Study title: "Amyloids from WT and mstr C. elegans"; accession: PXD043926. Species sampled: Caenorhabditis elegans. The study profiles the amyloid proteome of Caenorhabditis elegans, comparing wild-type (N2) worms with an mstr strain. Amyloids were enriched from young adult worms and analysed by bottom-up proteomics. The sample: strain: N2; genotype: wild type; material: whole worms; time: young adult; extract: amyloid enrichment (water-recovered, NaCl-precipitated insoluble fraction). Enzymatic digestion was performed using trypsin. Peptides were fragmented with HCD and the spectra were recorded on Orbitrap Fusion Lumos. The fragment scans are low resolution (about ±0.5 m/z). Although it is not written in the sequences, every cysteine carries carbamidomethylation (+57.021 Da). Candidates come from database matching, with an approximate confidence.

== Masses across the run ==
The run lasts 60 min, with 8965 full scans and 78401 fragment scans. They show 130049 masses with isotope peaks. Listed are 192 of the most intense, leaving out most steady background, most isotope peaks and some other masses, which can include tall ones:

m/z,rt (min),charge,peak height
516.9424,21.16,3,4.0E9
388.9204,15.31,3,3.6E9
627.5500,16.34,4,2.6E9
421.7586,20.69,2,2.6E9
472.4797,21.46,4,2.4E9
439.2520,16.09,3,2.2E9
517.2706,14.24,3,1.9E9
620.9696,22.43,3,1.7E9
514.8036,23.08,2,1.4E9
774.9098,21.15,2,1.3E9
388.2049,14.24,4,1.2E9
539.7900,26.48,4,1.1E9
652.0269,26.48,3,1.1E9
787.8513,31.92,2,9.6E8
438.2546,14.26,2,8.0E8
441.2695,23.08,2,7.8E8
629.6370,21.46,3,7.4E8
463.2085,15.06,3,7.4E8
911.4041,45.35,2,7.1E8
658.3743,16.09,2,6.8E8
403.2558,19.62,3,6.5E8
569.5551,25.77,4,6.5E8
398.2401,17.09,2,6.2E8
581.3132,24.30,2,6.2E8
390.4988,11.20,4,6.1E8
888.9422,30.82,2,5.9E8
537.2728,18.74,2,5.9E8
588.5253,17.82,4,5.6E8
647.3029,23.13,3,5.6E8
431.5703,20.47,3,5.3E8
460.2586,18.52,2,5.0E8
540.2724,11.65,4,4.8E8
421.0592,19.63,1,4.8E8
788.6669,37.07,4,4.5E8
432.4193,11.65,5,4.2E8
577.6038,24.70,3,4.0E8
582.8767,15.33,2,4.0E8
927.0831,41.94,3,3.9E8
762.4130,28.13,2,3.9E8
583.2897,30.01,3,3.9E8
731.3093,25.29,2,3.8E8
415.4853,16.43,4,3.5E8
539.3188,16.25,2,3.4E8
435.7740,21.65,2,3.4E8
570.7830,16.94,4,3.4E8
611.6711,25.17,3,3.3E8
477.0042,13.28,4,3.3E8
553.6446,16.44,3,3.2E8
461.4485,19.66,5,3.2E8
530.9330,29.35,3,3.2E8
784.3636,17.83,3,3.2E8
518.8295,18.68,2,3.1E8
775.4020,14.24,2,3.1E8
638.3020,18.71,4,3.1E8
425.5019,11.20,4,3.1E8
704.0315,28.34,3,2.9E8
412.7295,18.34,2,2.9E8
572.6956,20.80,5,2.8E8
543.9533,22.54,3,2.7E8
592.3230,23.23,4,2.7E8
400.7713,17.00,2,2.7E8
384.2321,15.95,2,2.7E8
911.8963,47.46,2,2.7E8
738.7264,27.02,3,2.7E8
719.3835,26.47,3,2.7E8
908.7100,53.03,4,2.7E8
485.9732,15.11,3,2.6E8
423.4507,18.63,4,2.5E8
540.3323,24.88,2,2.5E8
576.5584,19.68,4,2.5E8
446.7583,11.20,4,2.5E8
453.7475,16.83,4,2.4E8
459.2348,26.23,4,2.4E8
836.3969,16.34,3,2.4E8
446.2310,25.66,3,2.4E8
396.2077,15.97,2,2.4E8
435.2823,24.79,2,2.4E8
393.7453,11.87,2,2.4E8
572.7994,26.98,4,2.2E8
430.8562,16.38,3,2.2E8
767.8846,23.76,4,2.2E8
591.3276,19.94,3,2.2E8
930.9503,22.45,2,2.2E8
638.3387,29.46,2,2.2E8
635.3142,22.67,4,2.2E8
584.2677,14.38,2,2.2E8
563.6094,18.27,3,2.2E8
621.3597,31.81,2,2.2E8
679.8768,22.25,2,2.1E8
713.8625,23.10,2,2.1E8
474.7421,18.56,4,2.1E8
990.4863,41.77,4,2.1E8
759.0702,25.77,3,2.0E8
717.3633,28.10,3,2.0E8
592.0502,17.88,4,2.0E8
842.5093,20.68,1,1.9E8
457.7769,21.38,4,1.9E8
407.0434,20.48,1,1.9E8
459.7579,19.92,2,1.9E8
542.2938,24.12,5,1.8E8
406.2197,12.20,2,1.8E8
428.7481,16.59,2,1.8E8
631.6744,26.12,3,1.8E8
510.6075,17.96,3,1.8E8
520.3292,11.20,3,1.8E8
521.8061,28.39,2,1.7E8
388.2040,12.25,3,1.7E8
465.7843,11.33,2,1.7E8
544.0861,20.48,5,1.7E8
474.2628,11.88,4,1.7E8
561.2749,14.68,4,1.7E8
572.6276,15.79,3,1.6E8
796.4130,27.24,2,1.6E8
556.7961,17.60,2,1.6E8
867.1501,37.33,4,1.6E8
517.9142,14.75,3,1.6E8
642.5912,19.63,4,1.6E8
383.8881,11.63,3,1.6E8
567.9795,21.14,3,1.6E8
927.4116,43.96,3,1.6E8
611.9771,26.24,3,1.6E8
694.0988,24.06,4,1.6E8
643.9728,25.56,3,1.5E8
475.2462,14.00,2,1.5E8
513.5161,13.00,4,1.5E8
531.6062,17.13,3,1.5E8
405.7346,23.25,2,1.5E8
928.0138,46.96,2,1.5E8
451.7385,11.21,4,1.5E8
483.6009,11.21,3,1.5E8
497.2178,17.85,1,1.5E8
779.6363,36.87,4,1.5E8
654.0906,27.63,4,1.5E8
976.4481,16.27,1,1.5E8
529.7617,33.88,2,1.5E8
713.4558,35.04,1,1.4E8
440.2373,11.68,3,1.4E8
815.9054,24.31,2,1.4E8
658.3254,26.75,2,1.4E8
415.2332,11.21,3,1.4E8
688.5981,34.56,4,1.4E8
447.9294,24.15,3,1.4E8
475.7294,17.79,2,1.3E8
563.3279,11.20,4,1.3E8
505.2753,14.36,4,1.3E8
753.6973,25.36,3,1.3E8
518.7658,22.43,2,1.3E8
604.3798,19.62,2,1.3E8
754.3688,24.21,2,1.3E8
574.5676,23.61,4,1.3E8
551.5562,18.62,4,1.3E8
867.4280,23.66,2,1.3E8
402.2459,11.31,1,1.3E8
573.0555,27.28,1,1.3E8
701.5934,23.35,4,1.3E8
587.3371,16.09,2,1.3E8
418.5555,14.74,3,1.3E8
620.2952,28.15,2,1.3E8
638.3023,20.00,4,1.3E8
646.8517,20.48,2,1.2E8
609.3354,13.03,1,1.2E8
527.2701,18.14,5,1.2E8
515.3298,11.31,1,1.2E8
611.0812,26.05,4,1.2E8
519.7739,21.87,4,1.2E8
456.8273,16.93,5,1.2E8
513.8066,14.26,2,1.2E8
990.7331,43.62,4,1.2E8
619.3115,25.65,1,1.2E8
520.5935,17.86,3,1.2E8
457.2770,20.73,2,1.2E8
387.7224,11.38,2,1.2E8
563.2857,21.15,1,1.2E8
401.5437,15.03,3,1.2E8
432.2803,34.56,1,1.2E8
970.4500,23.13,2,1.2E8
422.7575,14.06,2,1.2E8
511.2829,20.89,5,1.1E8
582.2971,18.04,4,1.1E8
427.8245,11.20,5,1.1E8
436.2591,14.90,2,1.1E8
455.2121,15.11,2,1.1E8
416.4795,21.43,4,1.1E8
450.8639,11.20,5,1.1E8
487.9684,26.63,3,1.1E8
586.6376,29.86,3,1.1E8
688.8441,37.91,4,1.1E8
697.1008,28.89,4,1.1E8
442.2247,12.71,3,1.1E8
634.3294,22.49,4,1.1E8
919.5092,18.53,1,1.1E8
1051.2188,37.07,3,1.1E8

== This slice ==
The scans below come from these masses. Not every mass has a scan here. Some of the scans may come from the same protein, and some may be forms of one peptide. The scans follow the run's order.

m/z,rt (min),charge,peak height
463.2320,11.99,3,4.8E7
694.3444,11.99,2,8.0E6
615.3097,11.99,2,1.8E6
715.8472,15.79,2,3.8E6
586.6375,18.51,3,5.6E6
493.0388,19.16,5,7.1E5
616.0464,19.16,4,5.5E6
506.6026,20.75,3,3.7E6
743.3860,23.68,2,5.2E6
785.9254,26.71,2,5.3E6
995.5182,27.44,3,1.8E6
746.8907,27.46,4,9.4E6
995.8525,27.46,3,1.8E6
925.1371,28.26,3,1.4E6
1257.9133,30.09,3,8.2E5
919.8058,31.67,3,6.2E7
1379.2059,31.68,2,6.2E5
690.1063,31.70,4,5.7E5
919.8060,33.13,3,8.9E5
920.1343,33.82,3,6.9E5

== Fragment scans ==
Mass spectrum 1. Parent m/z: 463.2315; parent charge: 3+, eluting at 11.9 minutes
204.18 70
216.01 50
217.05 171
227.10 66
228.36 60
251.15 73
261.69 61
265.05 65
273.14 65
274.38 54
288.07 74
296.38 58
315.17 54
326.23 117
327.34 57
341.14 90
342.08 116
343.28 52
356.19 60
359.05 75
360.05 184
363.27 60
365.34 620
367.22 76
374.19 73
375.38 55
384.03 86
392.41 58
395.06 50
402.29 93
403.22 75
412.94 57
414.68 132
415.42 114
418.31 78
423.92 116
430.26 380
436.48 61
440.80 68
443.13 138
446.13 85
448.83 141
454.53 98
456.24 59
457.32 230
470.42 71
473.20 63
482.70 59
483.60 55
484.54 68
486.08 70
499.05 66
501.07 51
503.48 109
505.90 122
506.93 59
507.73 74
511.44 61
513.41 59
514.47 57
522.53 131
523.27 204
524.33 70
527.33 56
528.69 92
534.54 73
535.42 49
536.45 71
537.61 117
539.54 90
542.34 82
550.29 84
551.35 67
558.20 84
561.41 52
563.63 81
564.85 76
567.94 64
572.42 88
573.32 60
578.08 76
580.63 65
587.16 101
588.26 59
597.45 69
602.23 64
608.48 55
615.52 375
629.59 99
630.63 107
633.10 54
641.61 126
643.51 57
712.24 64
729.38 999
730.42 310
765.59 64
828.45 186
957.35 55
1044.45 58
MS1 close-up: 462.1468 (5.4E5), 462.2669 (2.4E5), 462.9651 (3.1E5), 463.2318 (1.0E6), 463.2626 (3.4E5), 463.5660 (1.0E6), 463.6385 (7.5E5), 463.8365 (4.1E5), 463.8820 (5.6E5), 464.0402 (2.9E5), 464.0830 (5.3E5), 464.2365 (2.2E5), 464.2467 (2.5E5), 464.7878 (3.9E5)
First choice: GTGGASEVPEEKAR
Assignment confidence: very high, 99%
Peak labels: 216.01 -> b3+; 273.14 -> b4+; 326.23 -> b5-H2O+; 365.34 -> y6++; 374.19 -> y3+; 414.68 -> y7++; 443.13 -> b10++; 457.32 -> precursor-H2O+++; 503.48 -> y4+; 558.20 -> y10++; 587.16 -> y11++; 615.52 -> y12++; 729.38 -> y6+; 730.42 -> y6+ isotope; 828.45 -> y7+; 1044.45 -> y9+

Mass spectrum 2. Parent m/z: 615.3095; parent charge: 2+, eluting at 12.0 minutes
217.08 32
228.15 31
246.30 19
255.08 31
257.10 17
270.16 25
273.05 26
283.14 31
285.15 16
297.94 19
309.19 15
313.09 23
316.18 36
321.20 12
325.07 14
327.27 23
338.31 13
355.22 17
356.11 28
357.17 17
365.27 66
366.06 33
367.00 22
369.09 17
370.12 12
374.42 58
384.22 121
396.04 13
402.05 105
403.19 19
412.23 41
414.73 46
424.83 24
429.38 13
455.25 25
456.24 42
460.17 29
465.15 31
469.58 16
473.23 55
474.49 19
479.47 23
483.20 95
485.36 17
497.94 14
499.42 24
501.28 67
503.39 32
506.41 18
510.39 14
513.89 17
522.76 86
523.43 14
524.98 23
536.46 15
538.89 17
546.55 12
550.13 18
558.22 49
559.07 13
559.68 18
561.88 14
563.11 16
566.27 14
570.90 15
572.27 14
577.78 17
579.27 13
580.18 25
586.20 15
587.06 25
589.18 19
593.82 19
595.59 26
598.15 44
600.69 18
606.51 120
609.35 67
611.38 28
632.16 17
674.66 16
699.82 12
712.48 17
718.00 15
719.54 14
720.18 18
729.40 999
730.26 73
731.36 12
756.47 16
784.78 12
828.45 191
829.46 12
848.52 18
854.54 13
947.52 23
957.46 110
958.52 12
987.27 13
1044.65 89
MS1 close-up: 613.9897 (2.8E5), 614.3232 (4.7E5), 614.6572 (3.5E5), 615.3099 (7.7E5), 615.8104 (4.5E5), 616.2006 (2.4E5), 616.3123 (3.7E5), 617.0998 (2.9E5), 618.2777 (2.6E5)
Against scan 1, the neutral mass is about 158.07 Da lighter. The two peak together, so the shorter may have broken off the longer in the ion source. Recurring here: scan 1's y4+, y6+, y6++, y7+, y7++ and y9+.
First choice: GGASEVPEEKAR
Assignment confidence: very high, 99%
Peak labels: 228.15 -> y2-H2O+; 255.08 -> b4-H2O+; 273.05 -> b4+; 365.27 -> y6++; 384.22 -> b5-H2O+; 402.05 -> b5+; 403.19 -> b5+ isotope; 414.73 -> y7++; 473.23 -> a6+; 483.20 -> b6-H2O+; 501.28 -> b6+; 503.39 -> y4+; 522.76 -> y9++; 580.18 -> b7-H2O+; 598.15 -> b7+; 606.51 -> precursor-H2O++; 729.40 -> y6+; 730.26 -> y6+ isotope; 828.45 -> y7+; 829.46 -> y7+ isotope; 957.46 -> y8+; 958.52 -> y8+ isotope; 1044.65 -> y9+

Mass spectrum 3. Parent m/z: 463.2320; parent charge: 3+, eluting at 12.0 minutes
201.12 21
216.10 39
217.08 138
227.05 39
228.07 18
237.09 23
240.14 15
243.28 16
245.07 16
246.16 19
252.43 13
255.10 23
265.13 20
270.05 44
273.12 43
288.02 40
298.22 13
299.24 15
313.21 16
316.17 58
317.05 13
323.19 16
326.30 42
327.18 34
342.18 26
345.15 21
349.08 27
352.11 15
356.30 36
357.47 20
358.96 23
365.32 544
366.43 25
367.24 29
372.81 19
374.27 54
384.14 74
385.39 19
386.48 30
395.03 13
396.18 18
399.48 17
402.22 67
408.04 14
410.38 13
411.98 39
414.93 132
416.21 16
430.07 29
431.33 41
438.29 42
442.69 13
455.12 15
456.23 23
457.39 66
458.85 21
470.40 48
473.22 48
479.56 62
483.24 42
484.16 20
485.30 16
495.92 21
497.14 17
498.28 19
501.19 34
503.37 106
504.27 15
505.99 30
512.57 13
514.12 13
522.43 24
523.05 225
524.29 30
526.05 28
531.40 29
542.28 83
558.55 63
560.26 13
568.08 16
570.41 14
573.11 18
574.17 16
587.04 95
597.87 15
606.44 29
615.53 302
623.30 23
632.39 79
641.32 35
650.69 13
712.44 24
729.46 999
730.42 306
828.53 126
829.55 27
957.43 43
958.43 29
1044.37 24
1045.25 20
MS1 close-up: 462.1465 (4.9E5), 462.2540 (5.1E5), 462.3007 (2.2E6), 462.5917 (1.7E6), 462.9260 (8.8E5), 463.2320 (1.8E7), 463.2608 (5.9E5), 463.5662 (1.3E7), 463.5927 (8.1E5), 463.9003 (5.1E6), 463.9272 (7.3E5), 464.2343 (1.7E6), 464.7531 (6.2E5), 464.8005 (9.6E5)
Same precursor as scan 1 and at about the same time. The peaks in common include that scan's y3+, y4+, y6+, y6++, y7+, y7++, y11++ and y12++.
First choice: GTGGASEVPEEKAR
Assignment confidence: very high, 99%
Peak labels: 216.10 -> b3+; 273.12 -> b4+; 365.32 -> y6++; 374.27 -> y3+; 414.93 -> y7++; 431.33 -> b6+; 503.37 -> y4+; 504.27 -> y4+ isotope; 523.05 -> y9++; 542.28 -> b7-H2O+; 587.04 -> y11++; 615.53 -> y12++; 632.39 -> y5+; 641.32 -> b8-H2O+; 712.44 -> y6-NH3+; 729.46 -> y6+; 730.42 -> y6+ isotope; 828.53 -> y7+; 829.55 -> y7+ isotope

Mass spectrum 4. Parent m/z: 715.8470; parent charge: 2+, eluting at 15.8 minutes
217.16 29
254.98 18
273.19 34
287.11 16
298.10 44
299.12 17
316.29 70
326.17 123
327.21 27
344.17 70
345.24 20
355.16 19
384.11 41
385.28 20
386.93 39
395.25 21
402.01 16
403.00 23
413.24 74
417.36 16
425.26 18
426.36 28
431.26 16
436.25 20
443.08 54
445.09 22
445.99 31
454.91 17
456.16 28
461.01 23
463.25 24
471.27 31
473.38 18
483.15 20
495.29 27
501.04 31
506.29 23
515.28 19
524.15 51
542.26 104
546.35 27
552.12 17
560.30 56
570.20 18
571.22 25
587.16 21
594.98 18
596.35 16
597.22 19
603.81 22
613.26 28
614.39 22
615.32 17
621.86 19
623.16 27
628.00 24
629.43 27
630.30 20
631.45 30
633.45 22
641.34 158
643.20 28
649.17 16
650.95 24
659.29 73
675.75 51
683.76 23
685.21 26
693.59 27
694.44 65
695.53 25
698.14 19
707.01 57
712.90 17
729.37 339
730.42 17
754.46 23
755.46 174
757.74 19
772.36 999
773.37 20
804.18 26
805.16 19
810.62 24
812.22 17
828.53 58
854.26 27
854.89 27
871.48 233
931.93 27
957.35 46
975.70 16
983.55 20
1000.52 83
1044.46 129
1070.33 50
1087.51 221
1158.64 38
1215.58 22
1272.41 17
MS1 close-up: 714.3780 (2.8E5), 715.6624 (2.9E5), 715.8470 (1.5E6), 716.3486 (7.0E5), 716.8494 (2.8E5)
Relative to scan 3, this peptide measures about 43.01 Da heavier. Shared peaks include that scan's b4+. Shifted by that mass, divided by the ion's charge: scan 3's y4+ to 546.35, y6+ to 772.36, y7+ to 871.48, y7++ to 436.25.
First choice: GTGGASEVPEEK[+43.0058]AR
Assignment confidence: high, 90%
Peak labels: 273.19 -> b4+; 326.17 -> b5-H2O+; 344.17 -> b5+; 413.24 -> b6-H2O+; 436.25 -> y7++; 542.26 -> b7-H2O+; 546.35 -> y4+; 560.30 -> b7+; 641.34 -> b8-H2O+; 659.29 -> b8+; 754.46 -> y6-H2O+; 755.46 -> y6-NH3+; 772.36 -> y6+; 773.37 -> y6+ isotope; 871.48 -> y7+; 1000.52 -> y8+; 1087.51 -> y9+; 1158.64 -> y10+; 1215.58 -> y11+

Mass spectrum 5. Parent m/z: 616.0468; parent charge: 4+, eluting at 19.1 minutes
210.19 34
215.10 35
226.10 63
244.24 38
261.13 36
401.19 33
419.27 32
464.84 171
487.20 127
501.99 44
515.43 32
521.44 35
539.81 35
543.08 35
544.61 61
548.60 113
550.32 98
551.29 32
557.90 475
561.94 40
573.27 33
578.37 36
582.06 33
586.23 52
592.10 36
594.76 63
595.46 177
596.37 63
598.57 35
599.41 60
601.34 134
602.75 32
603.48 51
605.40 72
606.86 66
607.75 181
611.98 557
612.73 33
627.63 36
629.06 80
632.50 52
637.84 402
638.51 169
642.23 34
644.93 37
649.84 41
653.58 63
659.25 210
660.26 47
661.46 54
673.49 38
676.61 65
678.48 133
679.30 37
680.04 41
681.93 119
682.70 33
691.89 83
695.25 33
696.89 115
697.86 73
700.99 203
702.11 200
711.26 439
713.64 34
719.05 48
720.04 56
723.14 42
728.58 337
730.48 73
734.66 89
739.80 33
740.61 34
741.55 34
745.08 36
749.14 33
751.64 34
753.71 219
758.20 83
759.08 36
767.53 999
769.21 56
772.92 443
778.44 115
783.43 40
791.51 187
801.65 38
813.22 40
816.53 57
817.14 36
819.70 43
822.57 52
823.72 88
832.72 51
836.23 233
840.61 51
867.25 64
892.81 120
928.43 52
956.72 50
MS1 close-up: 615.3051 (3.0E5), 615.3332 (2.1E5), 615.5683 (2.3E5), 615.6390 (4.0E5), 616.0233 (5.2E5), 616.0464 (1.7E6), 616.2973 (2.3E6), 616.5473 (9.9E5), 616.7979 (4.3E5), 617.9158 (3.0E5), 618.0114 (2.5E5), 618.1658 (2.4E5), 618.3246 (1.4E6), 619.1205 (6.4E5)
First choice: RTNDQDRDSQGFIHLQMGTNK
Assignment confidence: very high, 99%
Peak labels: 419.27 -> y4+; 464.84 -> y8++; 487.20 -> b4+; 550.32 -> y5+; 551.29 -> y5+ isotope; 557.90 -> b14+++; 611.98 -> precursor-H2O++++; 659.25 -> y17+++; 678.48 -> y6+; 679.30 -> y6+ isotope; 681.93 -> b17+++; 700.99 -> b18+++; 711.26 -> b12++; 730.48 -> b6+; 734.66 -> b19+++; 767.53 -> b13++; 791.51 -> y7+; 836.23 -> b14++; 892.81 -> b15++

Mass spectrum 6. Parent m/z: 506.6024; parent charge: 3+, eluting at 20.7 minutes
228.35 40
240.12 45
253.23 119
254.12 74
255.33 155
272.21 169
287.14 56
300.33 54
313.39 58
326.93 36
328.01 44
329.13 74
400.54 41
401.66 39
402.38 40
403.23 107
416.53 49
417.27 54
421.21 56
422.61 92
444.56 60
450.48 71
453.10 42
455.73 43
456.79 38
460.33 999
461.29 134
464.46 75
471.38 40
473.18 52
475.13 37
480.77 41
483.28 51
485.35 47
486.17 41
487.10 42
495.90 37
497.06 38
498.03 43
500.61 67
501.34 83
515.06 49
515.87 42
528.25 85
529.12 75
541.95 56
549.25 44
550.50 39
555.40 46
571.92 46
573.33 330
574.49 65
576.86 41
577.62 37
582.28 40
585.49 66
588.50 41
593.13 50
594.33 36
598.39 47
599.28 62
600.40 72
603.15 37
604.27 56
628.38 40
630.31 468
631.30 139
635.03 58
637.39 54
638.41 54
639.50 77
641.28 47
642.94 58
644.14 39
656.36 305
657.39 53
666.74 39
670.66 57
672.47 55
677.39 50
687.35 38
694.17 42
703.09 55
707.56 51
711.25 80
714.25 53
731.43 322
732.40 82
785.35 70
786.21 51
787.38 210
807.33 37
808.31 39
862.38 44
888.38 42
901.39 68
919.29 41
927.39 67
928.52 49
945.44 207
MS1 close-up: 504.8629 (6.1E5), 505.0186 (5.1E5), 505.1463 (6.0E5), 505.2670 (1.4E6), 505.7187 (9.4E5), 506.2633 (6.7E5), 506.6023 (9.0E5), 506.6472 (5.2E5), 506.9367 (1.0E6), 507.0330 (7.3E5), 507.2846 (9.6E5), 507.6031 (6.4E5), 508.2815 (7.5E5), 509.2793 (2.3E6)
First choice: KLASQAGMTGIGMPR
Assignment confidence: very high, 99%
Peak labels: 272.21 -> y2+; 403.23 -> y3+; 460.33 -> y4+ or y9++; 528.25 -> b5+; 573.33 -> y5+; 574.49 -> y5+ isotope; 599.28 -> b6+; 630.31 -> y6+; 631.30 -> y6+ isotope; 656.36 -> b7+; 657.39 -> b7+ isotope; 731.43 -> y7+; 732.40 -> y7+ isotope; 787.38 -> b8+; 862.38 -> y8+; 888.38 -> b9+; 945.44 -> b10+

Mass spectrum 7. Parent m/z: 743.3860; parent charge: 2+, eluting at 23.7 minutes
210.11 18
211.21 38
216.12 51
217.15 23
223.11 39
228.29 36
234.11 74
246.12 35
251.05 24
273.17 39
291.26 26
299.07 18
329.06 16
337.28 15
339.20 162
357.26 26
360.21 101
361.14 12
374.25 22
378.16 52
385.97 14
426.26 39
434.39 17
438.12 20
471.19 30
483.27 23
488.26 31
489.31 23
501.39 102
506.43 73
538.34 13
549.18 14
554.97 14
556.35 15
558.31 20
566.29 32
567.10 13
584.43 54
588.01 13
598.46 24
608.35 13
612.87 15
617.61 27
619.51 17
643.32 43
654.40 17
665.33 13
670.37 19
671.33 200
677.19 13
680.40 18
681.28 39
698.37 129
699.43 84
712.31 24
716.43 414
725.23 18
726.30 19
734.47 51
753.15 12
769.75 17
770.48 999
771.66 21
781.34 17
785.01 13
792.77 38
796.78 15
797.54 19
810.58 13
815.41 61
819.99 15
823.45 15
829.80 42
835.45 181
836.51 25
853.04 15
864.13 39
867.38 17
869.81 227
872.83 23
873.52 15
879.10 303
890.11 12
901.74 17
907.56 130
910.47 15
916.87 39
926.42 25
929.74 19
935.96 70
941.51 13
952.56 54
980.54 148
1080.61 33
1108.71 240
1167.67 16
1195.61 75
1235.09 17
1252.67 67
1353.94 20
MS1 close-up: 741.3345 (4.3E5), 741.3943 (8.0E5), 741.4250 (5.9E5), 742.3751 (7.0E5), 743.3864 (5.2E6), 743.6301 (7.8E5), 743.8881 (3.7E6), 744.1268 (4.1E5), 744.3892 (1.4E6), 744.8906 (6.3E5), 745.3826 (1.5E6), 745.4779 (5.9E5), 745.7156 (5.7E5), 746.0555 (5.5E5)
First choice: ARASDGIVPLQSGTN
Assignment confidence: very high, 99%
Peak labels: 211.21 -> b2-NH3+; 216.12 -> y2-H2O+; 228.29 -> b2+; 234.11 -> y2+; 273.17 -> y3-H2O+; 291.26 -> y3+; 360.21 -> y4-H2O+; 378.16 -> y4+; 483.27 -> b5-H2O+; 488.26 -> y5-H2O+; 501.39 -> b5+; 558.31 -> b6+; 643.32 -> a7+; 671.33 -> b7+; 698.37 -> y7-H2O+; 716.43 -> y7+; 734.47 -> precursor-H2O++; 770.48 -> b8+; 771.66 -> b8+ isotope; 815.41 -> y8+; 952.56 -> a10+; 980.54 -> b10+; 1080.61 -> a11+; 1108.71 -> b11+; 1195.61 -> b12+; 1252.67 -> b13+

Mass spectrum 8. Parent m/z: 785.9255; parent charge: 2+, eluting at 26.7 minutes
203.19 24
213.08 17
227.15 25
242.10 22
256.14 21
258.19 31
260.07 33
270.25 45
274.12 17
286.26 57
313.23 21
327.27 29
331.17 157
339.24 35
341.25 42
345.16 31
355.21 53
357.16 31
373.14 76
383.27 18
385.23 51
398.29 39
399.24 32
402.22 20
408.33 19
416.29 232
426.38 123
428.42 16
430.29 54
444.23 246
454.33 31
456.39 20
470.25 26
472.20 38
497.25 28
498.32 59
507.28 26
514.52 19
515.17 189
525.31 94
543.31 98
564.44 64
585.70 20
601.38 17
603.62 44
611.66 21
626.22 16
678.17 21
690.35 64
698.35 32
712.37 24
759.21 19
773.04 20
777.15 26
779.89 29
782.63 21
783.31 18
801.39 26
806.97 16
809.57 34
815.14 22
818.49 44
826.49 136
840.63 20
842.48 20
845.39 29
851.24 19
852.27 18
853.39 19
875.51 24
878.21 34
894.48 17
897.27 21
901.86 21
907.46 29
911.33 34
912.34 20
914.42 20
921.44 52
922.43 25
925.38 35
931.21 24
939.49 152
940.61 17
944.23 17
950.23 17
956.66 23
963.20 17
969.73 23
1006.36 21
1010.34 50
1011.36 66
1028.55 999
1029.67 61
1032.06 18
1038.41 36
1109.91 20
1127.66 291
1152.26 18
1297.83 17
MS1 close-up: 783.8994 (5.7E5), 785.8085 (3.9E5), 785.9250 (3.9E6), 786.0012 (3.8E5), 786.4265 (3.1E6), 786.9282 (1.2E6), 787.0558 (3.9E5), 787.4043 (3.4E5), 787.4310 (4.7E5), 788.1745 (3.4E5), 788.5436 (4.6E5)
First choice: ASDGIVPLQSGTNKLA
Assignment confidence: very high, 99%
Peak labels: 203.19 -> y2+; 256.14 -> b3-H2O+; 331.17 -> b4+ or y3+; 416.29 -> a5+; 426.38 -> b5-H2O+; 444.23 -> b5+; 515.17 -> y10++ or a6+; 525.31 -> b6-H2O+; 543.31 -> b6+; 690.35 -> y7+; 801.39 -> y8-NH3+; 818.49 -> y8+; 1028.55 -> y10+; 1029.67 -> y10+ isotope; 1127.66 -> y11+

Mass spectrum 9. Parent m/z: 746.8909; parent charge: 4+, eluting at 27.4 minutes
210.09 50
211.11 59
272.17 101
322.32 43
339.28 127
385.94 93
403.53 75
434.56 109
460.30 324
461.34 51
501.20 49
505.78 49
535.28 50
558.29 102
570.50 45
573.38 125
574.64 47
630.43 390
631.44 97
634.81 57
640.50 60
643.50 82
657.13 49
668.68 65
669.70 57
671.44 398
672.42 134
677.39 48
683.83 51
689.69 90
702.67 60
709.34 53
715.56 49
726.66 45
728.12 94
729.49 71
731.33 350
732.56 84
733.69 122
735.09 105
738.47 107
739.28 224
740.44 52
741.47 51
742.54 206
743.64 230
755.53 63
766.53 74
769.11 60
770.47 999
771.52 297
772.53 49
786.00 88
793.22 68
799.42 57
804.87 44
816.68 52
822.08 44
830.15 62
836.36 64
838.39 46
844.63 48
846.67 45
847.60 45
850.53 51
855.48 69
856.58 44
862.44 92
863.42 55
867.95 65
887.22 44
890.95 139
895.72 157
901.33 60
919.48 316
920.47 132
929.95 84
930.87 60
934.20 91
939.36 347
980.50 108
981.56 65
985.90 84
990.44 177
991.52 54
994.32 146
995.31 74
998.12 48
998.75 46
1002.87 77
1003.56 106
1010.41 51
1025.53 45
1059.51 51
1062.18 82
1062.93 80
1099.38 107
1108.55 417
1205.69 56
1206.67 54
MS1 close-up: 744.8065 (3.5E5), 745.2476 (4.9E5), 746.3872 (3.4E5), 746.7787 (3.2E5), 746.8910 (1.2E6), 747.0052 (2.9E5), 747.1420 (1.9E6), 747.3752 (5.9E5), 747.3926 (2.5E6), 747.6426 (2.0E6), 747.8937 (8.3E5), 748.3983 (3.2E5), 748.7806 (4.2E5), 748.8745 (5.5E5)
Compared with scan 6, the neutral mass is about 1466.75 Da heavier. Shared peaks include scan 6's y2+, y5+, y6+, y7+ and y8+.
First choice: ARASDGIVPLQSGTNKLASQAGMTGIGMPR
Assignment confidence: very high, 99%
Peak labels: 211.11 -> b2-NH3+; 272.17 -> y2+; 385.94 -> b8++; 434.56 -> b9++; 460.30 -> y4+; 461.34 -> y4+ isotope; 501.20 -> b5+; 558.29 -> b6+; 573.38 -> y5+; 630.43 -> y6+; 631.44 -> y6+ isotope; 671.44 -> b7+; 672.42 -> b7+ isotope; 689.69 -> b21+++; 731.33 -> y7+; 739.28 -> y22+++; 770.47 -> b8+; 771.52 -> b8+ isotope; 786.00 -> b24+++; 862.44 -> y8+; 863.42 -> y8+ isotope; 895.72 -> y18++; 919.48 -> y9+; 920.47 -> y9+ isotope; 934.20 -> b19++; 939.36 -> y19++; 980.50 -> b10+; 981.56 -> b10+ isotope; 990.44 -> y10+; 991.52 -> y10+ isotope; 998.12 -> b20++; 1062.18 -> b22++; 1108.55 -> y22++ or b11+

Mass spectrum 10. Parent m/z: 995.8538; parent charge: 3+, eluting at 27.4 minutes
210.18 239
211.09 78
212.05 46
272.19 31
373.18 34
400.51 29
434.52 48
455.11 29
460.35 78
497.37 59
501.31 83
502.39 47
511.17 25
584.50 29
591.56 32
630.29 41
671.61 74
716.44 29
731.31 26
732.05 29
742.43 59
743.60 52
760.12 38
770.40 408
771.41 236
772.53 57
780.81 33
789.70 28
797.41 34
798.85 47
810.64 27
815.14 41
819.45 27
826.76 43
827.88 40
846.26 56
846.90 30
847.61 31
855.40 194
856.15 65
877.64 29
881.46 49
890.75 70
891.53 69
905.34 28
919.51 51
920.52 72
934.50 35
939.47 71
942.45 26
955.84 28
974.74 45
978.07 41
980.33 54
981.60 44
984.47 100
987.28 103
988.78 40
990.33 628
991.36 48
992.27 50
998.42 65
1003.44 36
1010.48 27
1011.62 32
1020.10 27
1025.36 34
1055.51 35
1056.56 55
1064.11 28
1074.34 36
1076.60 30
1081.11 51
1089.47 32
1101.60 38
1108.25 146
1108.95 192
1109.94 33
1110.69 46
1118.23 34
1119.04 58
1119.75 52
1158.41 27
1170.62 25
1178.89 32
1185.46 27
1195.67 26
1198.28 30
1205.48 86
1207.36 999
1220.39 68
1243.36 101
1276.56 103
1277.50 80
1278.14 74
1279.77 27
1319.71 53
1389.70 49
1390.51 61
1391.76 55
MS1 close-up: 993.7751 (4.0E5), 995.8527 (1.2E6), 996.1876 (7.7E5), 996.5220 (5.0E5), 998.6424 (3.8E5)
Relative to scan 9, the neutral mass is about 1.01 Da heavier. The peaks in common include that scan's b5+, b8+, y2+, y6+, y7+, y9+, y10+ and y19++.
First choice: ARASDGIVPLQSGTN[+0.9840]KLASQAGMTGIGMPR
Assignment confidence: low, 60%
Runners-up: ARASDGIVPLQSGTNKLASQAGMTGIGMPR with an M+1 precursor, very low, 25%
Either deamidation, or the instrument picked a heavier isotope.
Peak labels under the best match: 210.18 -> b2-H2O+; 272.19 -> y2+; 501.31 -> b5+; 630.29 -> y6+; 731.31 -> y7+; 770.40 -> b8+; 771.41 -> b8+ isotope; 855.40 -> b17++; 919.51 -> y9+; 939.47 -> y19++; 990.33 -> y10+; 991.36 -> y10+ isotope; 1108.95 -> y22++; 1195.67 -> b12+; 1205.48 -> y12+; 1207.36 -> b25++; 1243.36 -> y25++; 1276.56 -> y13+; 1277.50 -> y13+ isotope; 1389.70 -> y14+

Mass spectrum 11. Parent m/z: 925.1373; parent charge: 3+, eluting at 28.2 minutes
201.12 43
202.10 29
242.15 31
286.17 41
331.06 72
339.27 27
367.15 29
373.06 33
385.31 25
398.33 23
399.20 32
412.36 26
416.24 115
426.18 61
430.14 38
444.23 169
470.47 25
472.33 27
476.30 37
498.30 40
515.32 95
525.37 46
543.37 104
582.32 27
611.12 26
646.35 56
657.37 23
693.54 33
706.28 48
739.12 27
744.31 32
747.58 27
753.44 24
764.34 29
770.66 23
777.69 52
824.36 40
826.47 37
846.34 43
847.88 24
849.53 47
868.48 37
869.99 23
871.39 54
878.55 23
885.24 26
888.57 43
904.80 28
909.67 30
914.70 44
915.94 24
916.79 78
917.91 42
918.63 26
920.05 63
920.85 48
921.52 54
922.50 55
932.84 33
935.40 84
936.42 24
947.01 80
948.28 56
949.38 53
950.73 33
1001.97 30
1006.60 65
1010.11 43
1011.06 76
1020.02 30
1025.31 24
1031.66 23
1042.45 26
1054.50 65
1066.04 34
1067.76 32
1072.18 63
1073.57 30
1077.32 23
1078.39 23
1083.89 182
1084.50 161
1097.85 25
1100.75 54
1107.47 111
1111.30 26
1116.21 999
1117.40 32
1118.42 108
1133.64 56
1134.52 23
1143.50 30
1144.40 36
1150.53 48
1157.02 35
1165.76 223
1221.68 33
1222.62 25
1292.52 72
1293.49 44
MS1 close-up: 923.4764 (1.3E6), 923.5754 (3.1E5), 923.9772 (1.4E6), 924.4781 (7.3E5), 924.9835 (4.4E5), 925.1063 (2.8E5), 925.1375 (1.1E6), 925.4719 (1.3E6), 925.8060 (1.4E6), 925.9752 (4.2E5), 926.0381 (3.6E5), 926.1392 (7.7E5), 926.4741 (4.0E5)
First choice: ASDGIVPLQSGTNKLASQAGMTGIGM[+15.9949]PR
Assignment confidence: very high, 98%
Peak labels: 331.06 -> b4+; 416.24 -> a5+; 444.23 -> b5+; 476.30 -> y4+; 515.32 -> a6+; 543.37 -> b6+; 646.35 -> y6+; 753.44 -> b8+; 878.55 -> y8+; 935.40 -> y9+; 936.42 -> y9+ isotope; 1006.60 -> y10+; 1083.89 -> b23-H2O++; 1107.47 -> y22-H2O++ or y22-NH3++; 1116.21 -> y22++; 1165.76 -> y23++; 1221.68 -> y12+

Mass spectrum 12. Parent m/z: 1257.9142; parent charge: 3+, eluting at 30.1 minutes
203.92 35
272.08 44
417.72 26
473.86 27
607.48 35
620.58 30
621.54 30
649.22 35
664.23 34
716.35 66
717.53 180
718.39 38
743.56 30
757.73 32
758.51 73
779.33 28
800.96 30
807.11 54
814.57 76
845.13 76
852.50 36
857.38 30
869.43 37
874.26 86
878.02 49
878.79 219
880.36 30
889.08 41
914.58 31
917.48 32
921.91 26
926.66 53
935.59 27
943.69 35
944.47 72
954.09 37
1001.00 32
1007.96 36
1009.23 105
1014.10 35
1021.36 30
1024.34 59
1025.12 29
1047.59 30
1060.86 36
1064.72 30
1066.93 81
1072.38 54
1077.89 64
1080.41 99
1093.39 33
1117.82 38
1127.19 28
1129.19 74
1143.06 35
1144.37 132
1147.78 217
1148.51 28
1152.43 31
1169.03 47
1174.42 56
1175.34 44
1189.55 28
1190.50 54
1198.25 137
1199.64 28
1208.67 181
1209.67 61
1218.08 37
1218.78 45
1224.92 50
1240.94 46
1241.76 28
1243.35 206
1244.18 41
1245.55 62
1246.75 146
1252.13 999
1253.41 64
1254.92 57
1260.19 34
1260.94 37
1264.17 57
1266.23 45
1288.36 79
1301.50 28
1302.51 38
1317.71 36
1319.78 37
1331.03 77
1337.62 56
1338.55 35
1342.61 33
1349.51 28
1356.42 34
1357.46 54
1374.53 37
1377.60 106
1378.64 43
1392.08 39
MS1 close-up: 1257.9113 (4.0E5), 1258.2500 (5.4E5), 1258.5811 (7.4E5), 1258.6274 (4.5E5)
First choice: TNDQDRDSQGFIHLQMGTNKFANQAGMTGFGMPR with an M+1 precursor
Assignment confidence: moderate, 65%
Runners-up: TNDQDRDSQGFIHLQMGTN[+0.9840]KFANQAGMTGFGMPR, very low, 15%; TNDQDRDSQGFIHLQ[+0.9840]MGTNKFANQAGMTGFGMPR, very low, 10%
Either deamidation, or the instrument picked a heavier isotope.
Peak labels under the best match: 272.08 -> y2+; 664.23 -> y6+; 878.79 -> b15++; 1024.34 -> y10+; 1066.93 -> y29+++; 1080.41 -> b19++; 1129.19 -> y21++; 1144.37 -> b20++; 1147.78 -> y31+++; 1152.43 -> y11+; 1208.67 -> b21-H2O++; 1337.62 -> y13+; 1338.55 -> y13+ isotope; 1377.60 -> b12+; 1378.64 -> b12+ isotope

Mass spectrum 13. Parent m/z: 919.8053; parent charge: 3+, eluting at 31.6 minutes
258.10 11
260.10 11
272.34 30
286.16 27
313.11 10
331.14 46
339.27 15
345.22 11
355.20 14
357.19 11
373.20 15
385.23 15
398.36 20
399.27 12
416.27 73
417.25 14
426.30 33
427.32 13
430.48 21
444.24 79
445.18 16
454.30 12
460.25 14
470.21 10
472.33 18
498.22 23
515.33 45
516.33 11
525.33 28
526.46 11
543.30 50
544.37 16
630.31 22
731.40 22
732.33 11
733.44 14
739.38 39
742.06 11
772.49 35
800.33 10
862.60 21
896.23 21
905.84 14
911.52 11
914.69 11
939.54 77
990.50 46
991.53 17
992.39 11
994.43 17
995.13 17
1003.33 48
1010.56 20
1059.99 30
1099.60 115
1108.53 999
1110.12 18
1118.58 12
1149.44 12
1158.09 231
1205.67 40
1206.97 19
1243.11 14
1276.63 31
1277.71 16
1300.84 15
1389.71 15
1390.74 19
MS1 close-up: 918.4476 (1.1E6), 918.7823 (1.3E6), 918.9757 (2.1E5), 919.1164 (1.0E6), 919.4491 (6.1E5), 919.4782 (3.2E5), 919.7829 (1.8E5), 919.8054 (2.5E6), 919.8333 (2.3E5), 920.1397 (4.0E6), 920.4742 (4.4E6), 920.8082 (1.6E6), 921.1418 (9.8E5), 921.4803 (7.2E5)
Against scan 11, the neutral mass is about 16.00 Da lighter. Shared peaks include scan 11's b4+, b5+ and b6+. Shifted by that mass, divided by the ion's charge: that scan's y6+ to 630.31, y8+ to 862.60, y10+ to 990.50, y23++ to 1158.09.
First choice: ASDGIVPLQSGTNKLASQAGMTGIGMPR
Assignment confidence: very high, 99%
Peak labels: 331.14 -> b4+; 416.27 -> a5+; 426.30 -> b5-H2O+; 444.24 -> b5+; 445.18 -> b5+ isotope; 515.33 -> a6+; 525.33 -> b6-H2O+; 526.46 -> b6-H2O+ isotope; 543.30 -> b6+; 544.37 -> b6+ isotope; 630.31 -> y6+; 731.40 -> y7+; 732.33 -> y7+ isotope; 739.38 -> y22+++; 862.60 -> y8+; 896.23 -> y27+++; 990.50 -> y10+; 991.53 -> y10+ isotope; 1108.53 -> y22++ or b12-H2O+; 1158.09 -> y23++; 1276.63 -> y13+; 1277.71 -> y13+ isotope

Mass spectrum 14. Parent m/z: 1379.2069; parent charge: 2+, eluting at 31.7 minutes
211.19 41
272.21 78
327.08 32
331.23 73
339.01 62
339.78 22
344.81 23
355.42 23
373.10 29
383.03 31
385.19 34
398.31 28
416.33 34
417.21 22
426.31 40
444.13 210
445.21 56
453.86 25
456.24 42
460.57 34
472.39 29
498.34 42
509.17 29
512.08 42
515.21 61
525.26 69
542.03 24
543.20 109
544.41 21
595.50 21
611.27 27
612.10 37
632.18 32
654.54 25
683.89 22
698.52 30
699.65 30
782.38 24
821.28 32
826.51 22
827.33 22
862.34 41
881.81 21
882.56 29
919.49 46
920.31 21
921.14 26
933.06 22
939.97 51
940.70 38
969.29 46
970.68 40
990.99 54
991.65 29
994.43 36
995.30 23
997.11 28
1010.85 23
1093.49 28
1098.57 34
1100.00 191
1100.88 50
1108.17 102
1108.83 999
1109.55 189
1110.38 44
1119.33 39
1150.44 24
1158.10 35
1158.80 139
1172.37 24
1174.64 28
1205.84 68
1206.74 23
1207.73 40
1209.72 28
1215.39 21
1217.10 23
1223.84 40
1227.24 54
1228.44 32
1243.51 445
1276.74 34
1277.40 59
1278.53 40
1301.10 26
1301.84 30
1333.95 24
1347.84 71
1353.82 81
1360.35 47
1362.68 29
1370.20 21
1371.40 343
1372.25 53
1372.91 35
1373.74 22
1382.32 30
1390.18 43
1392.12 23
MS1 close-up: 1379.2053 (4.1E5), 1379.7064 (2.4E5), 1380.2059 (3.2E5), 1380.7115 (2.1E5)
Same neutral mass as scan 13, in a different charge state and at about the same time. Recurring here: scan 13's b4+, b5+, b6+, y8+ and y13+.
First choice: ASDGIVPLQSGTNKLASQAGMTGIGMPR
Assignment confidence: high, 90%
Peak labels: 272.21 -> y2+; 331.23 -> b4+; 385.19 -> y3-H2O+; 416.33 -> a5+; 426.31 -> b5-H2O+; 444.13 -> b5+; 445.21 -> b5+ isotope; 515.21 -> a6+; 525.26 -> b6-H2O+; 543.20 -> b6+; 862.34 -> y8+; 919.49 -> y9+; 920.31 -> y9+ isotope; 1098.57 -> a12+; 1108.17 -> y22++; 1109.55 -> b12-NH3+; 1110.38 -> b12-NH3+ isotope; 1243.51 -> b26++; 1276.74 -> y13+

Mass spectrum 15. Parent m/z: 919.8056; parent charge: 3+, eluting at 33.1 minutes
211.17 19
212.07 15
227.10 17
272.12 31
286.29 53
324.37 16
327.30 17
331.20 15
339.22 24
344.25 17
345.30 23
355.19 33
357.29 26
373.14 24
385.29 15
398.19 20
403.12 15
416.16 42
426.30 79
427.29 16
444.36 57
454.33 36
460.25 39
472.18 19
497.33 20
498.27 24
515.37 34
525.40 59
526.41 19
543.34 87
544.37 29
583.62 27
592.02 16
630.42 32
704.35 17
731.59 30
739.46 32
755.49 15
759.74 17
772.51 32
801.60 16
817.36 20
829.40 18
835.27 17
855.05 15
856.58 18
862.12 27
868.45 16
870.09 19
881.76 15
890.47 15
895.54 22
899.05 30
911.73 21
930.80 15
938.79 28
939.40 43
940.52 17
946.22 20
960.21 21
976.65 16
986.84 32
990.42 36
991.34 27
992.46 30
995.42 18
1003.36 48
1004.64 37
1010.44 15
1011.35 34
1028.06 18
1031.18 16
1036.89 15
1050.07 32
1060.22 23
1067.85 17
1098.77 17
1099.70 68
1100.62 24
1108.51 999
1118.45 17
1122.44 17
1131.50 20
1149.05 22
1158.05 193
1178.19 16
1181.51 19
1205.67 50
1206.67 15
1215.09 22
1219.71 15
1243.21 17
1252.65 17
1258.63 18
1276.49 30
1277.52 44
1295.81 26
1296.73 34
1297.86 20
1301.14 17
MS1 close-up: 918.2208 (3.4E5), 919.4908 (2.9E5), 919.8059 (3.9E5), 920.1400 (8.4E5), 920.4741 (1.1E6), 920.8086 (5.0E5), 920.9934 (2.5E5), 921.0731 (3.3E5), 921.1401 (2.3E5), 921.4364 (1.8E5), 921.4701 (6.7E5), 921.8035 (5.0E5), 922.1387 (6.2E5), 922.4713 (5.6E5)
Same precursor as scan 13, but 2 min later. The peaks in common include that scan's b5+, b6+, y6+, y7+ and y23++.
First choice: ASDGIVPLQSGTNKLASQAGMTGIGMPR
Assignment confidence: very high, 99%
Peak labels: 426.30 -> b5-H2O+; 427.29 -> b5-H2O+ isotope; 444.36 -> b5+; 460.25 -> y4+; 515.37 -> a6+; 525.40 -> b6-H2O+; 526.41 -> b6-H2O+ isotope; 543.34 -> b6+; 544.37 -> b6+ isotope; 630.42 -> y6+; 731.59 -> y7+; 895.54 -> y18++; 1108.51 -> y22++; 1158.05 -> y23++; 1205.67 -> y12+; 1206.67 -> y12+ isotope

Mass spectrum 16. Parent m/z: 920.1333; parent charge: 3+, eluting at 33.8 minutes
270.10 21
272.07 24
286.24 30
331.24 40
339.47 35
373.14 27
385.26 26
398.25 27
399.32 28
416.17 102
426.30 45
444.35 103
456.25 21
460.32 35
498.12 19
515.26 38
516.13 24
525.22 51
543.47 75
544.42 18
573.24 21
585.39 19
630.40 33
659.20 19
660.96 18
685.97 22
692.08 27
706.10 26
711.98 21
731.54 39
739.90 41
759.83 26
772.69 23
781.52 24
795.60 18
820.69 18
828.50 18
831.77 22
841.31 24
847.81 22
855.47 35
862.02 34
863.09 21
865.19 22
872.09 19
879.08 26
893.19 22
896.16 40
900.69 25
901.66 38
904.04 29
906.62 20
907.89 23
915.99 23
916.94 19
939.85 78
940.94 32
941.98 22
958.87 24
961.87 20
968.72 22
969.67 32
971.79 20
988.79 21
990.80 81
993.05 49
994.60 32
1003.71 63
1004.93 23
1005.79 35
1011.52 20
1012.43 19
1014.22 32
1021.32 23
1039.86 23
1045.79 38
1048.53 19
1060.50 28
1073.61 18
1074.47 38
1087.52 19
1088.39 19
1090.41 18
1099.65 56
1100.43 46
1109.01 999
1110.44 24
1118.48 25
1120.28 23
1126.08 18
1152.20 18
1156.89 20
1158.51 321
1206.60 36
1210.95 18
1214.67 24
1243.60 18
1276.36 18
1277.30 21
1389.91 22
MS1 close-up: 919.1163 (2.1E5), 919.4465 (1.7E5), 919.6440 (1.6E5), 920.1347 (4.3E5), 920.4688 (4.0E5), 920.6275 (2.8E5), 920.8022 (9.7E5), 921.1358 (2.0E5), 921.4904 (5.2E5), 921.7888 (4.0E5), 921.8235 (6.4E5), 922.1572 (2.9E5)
Relative to scan 14, the neutral mass is about 0.98 Da heavier. The peaks in common include scan 14's b4+, b5+ and b6+.
First choice: ASDGIVPLQSGTN[+0.9840]KLASQAGMTGIGMPR
Assignment confidence: low, 60%
Runners-up: ASDGIVPLQSGTNKLASQ[+0.9840]AGMTGIGMPR, very low, 20%
The doubt is over which residue is modified.
Peak labels under the best match: 331.24 -> b4+; 426.30 -> b5-H2O+; 444.35 -> b5+; 460.32 -> y4+; 543.47 -> b6+; 544.42 -> b6+ isotope; 630.40 -> y6+; 731.54 -> y7+; 896.16 -> y18++; 968.72 -> b10+; 990.80 -> y10+; 1003.71 -> y20++; 1109.01 -> y22++; 1158.51 -> y23++; 1389.91 -> y14+

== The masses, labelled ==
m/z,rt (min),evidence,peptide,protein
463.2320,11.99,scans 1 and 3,GTGGASEVPEEKAR,clik-1
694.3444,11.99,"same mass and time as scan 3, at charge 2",GTGGASEVPEEKAR,clik-1
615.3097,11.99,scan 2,GGASEVPEEKAR,clik-1
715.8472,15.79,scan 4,GTGGASEVPEEK[+43.0058]AR,clik-1
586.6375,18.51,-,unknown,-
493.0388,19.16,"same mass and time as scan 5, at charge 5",RTNDQDRDSQGFIHLQMGTNK,clik-1
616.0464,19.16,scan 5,RTNDQDRDSQGFIHLQMGTNK,clik-1
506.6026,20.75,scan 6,KLASQAGMTGIGMPR,clik-1
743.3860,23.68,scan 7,ARASDGIVPLQSGTN,clik-1
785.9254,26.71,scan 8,ASDGIVPLQSGTNKLA,clik-1
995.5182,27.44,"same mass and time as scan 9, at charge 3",ARASDGIVPLQSGTNKLASQAGMTGIGMPR,clik-1
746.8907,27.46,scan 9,ARASDGIVPLQSGTNKLASQAGMTGIGMPR,clik-1
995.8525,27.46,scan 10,ARASDGIVPLQSGTN[+0.9840]KLASQAGMTGIGMPR (uncertain),clik-1
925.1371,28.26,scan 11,ASDGIVPLQSGTNKLASQAGMTGIGM[+15.9949]PR,clik-1
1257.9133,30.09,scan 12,TNDQDRDSQGFIHLQMGTNKFANQAGMTGFGMPR with an M+1 precursor (uncertain),clik-1
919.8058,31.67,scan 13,ASDGIVPLQSGTNKLASQAGMTGIGMPR,clik-1
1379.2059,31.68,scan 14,ASDGIVPLQSGTNKLASQAGMTGIGMPR,clik-1
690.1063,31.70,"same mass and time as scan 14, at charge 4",ASDGIVPLQSGTNKLASQAGMTGIGMPR,clik-1
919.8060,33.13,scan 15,ASDGIVPLQSGTNKLASQAGMTGIGMPR,clik-1
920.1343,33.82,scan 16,ASDGIVPLQSGTN[+0.9840]KLASQAGMTGIGMPR (uncertain),"clik-1, if the peptide is right"

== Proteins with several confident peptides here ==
- Scans 1, 2, 3, 4, 5, 6, 7, 8, 9, 10, 11, 12, 13, 14 and 15: 9 peptides of Calponin-like protein OV9M (clik-1, Q23050). These scans cover residues 182-223 and 229-263 of its 406 residues. Scan 16 may belong here too.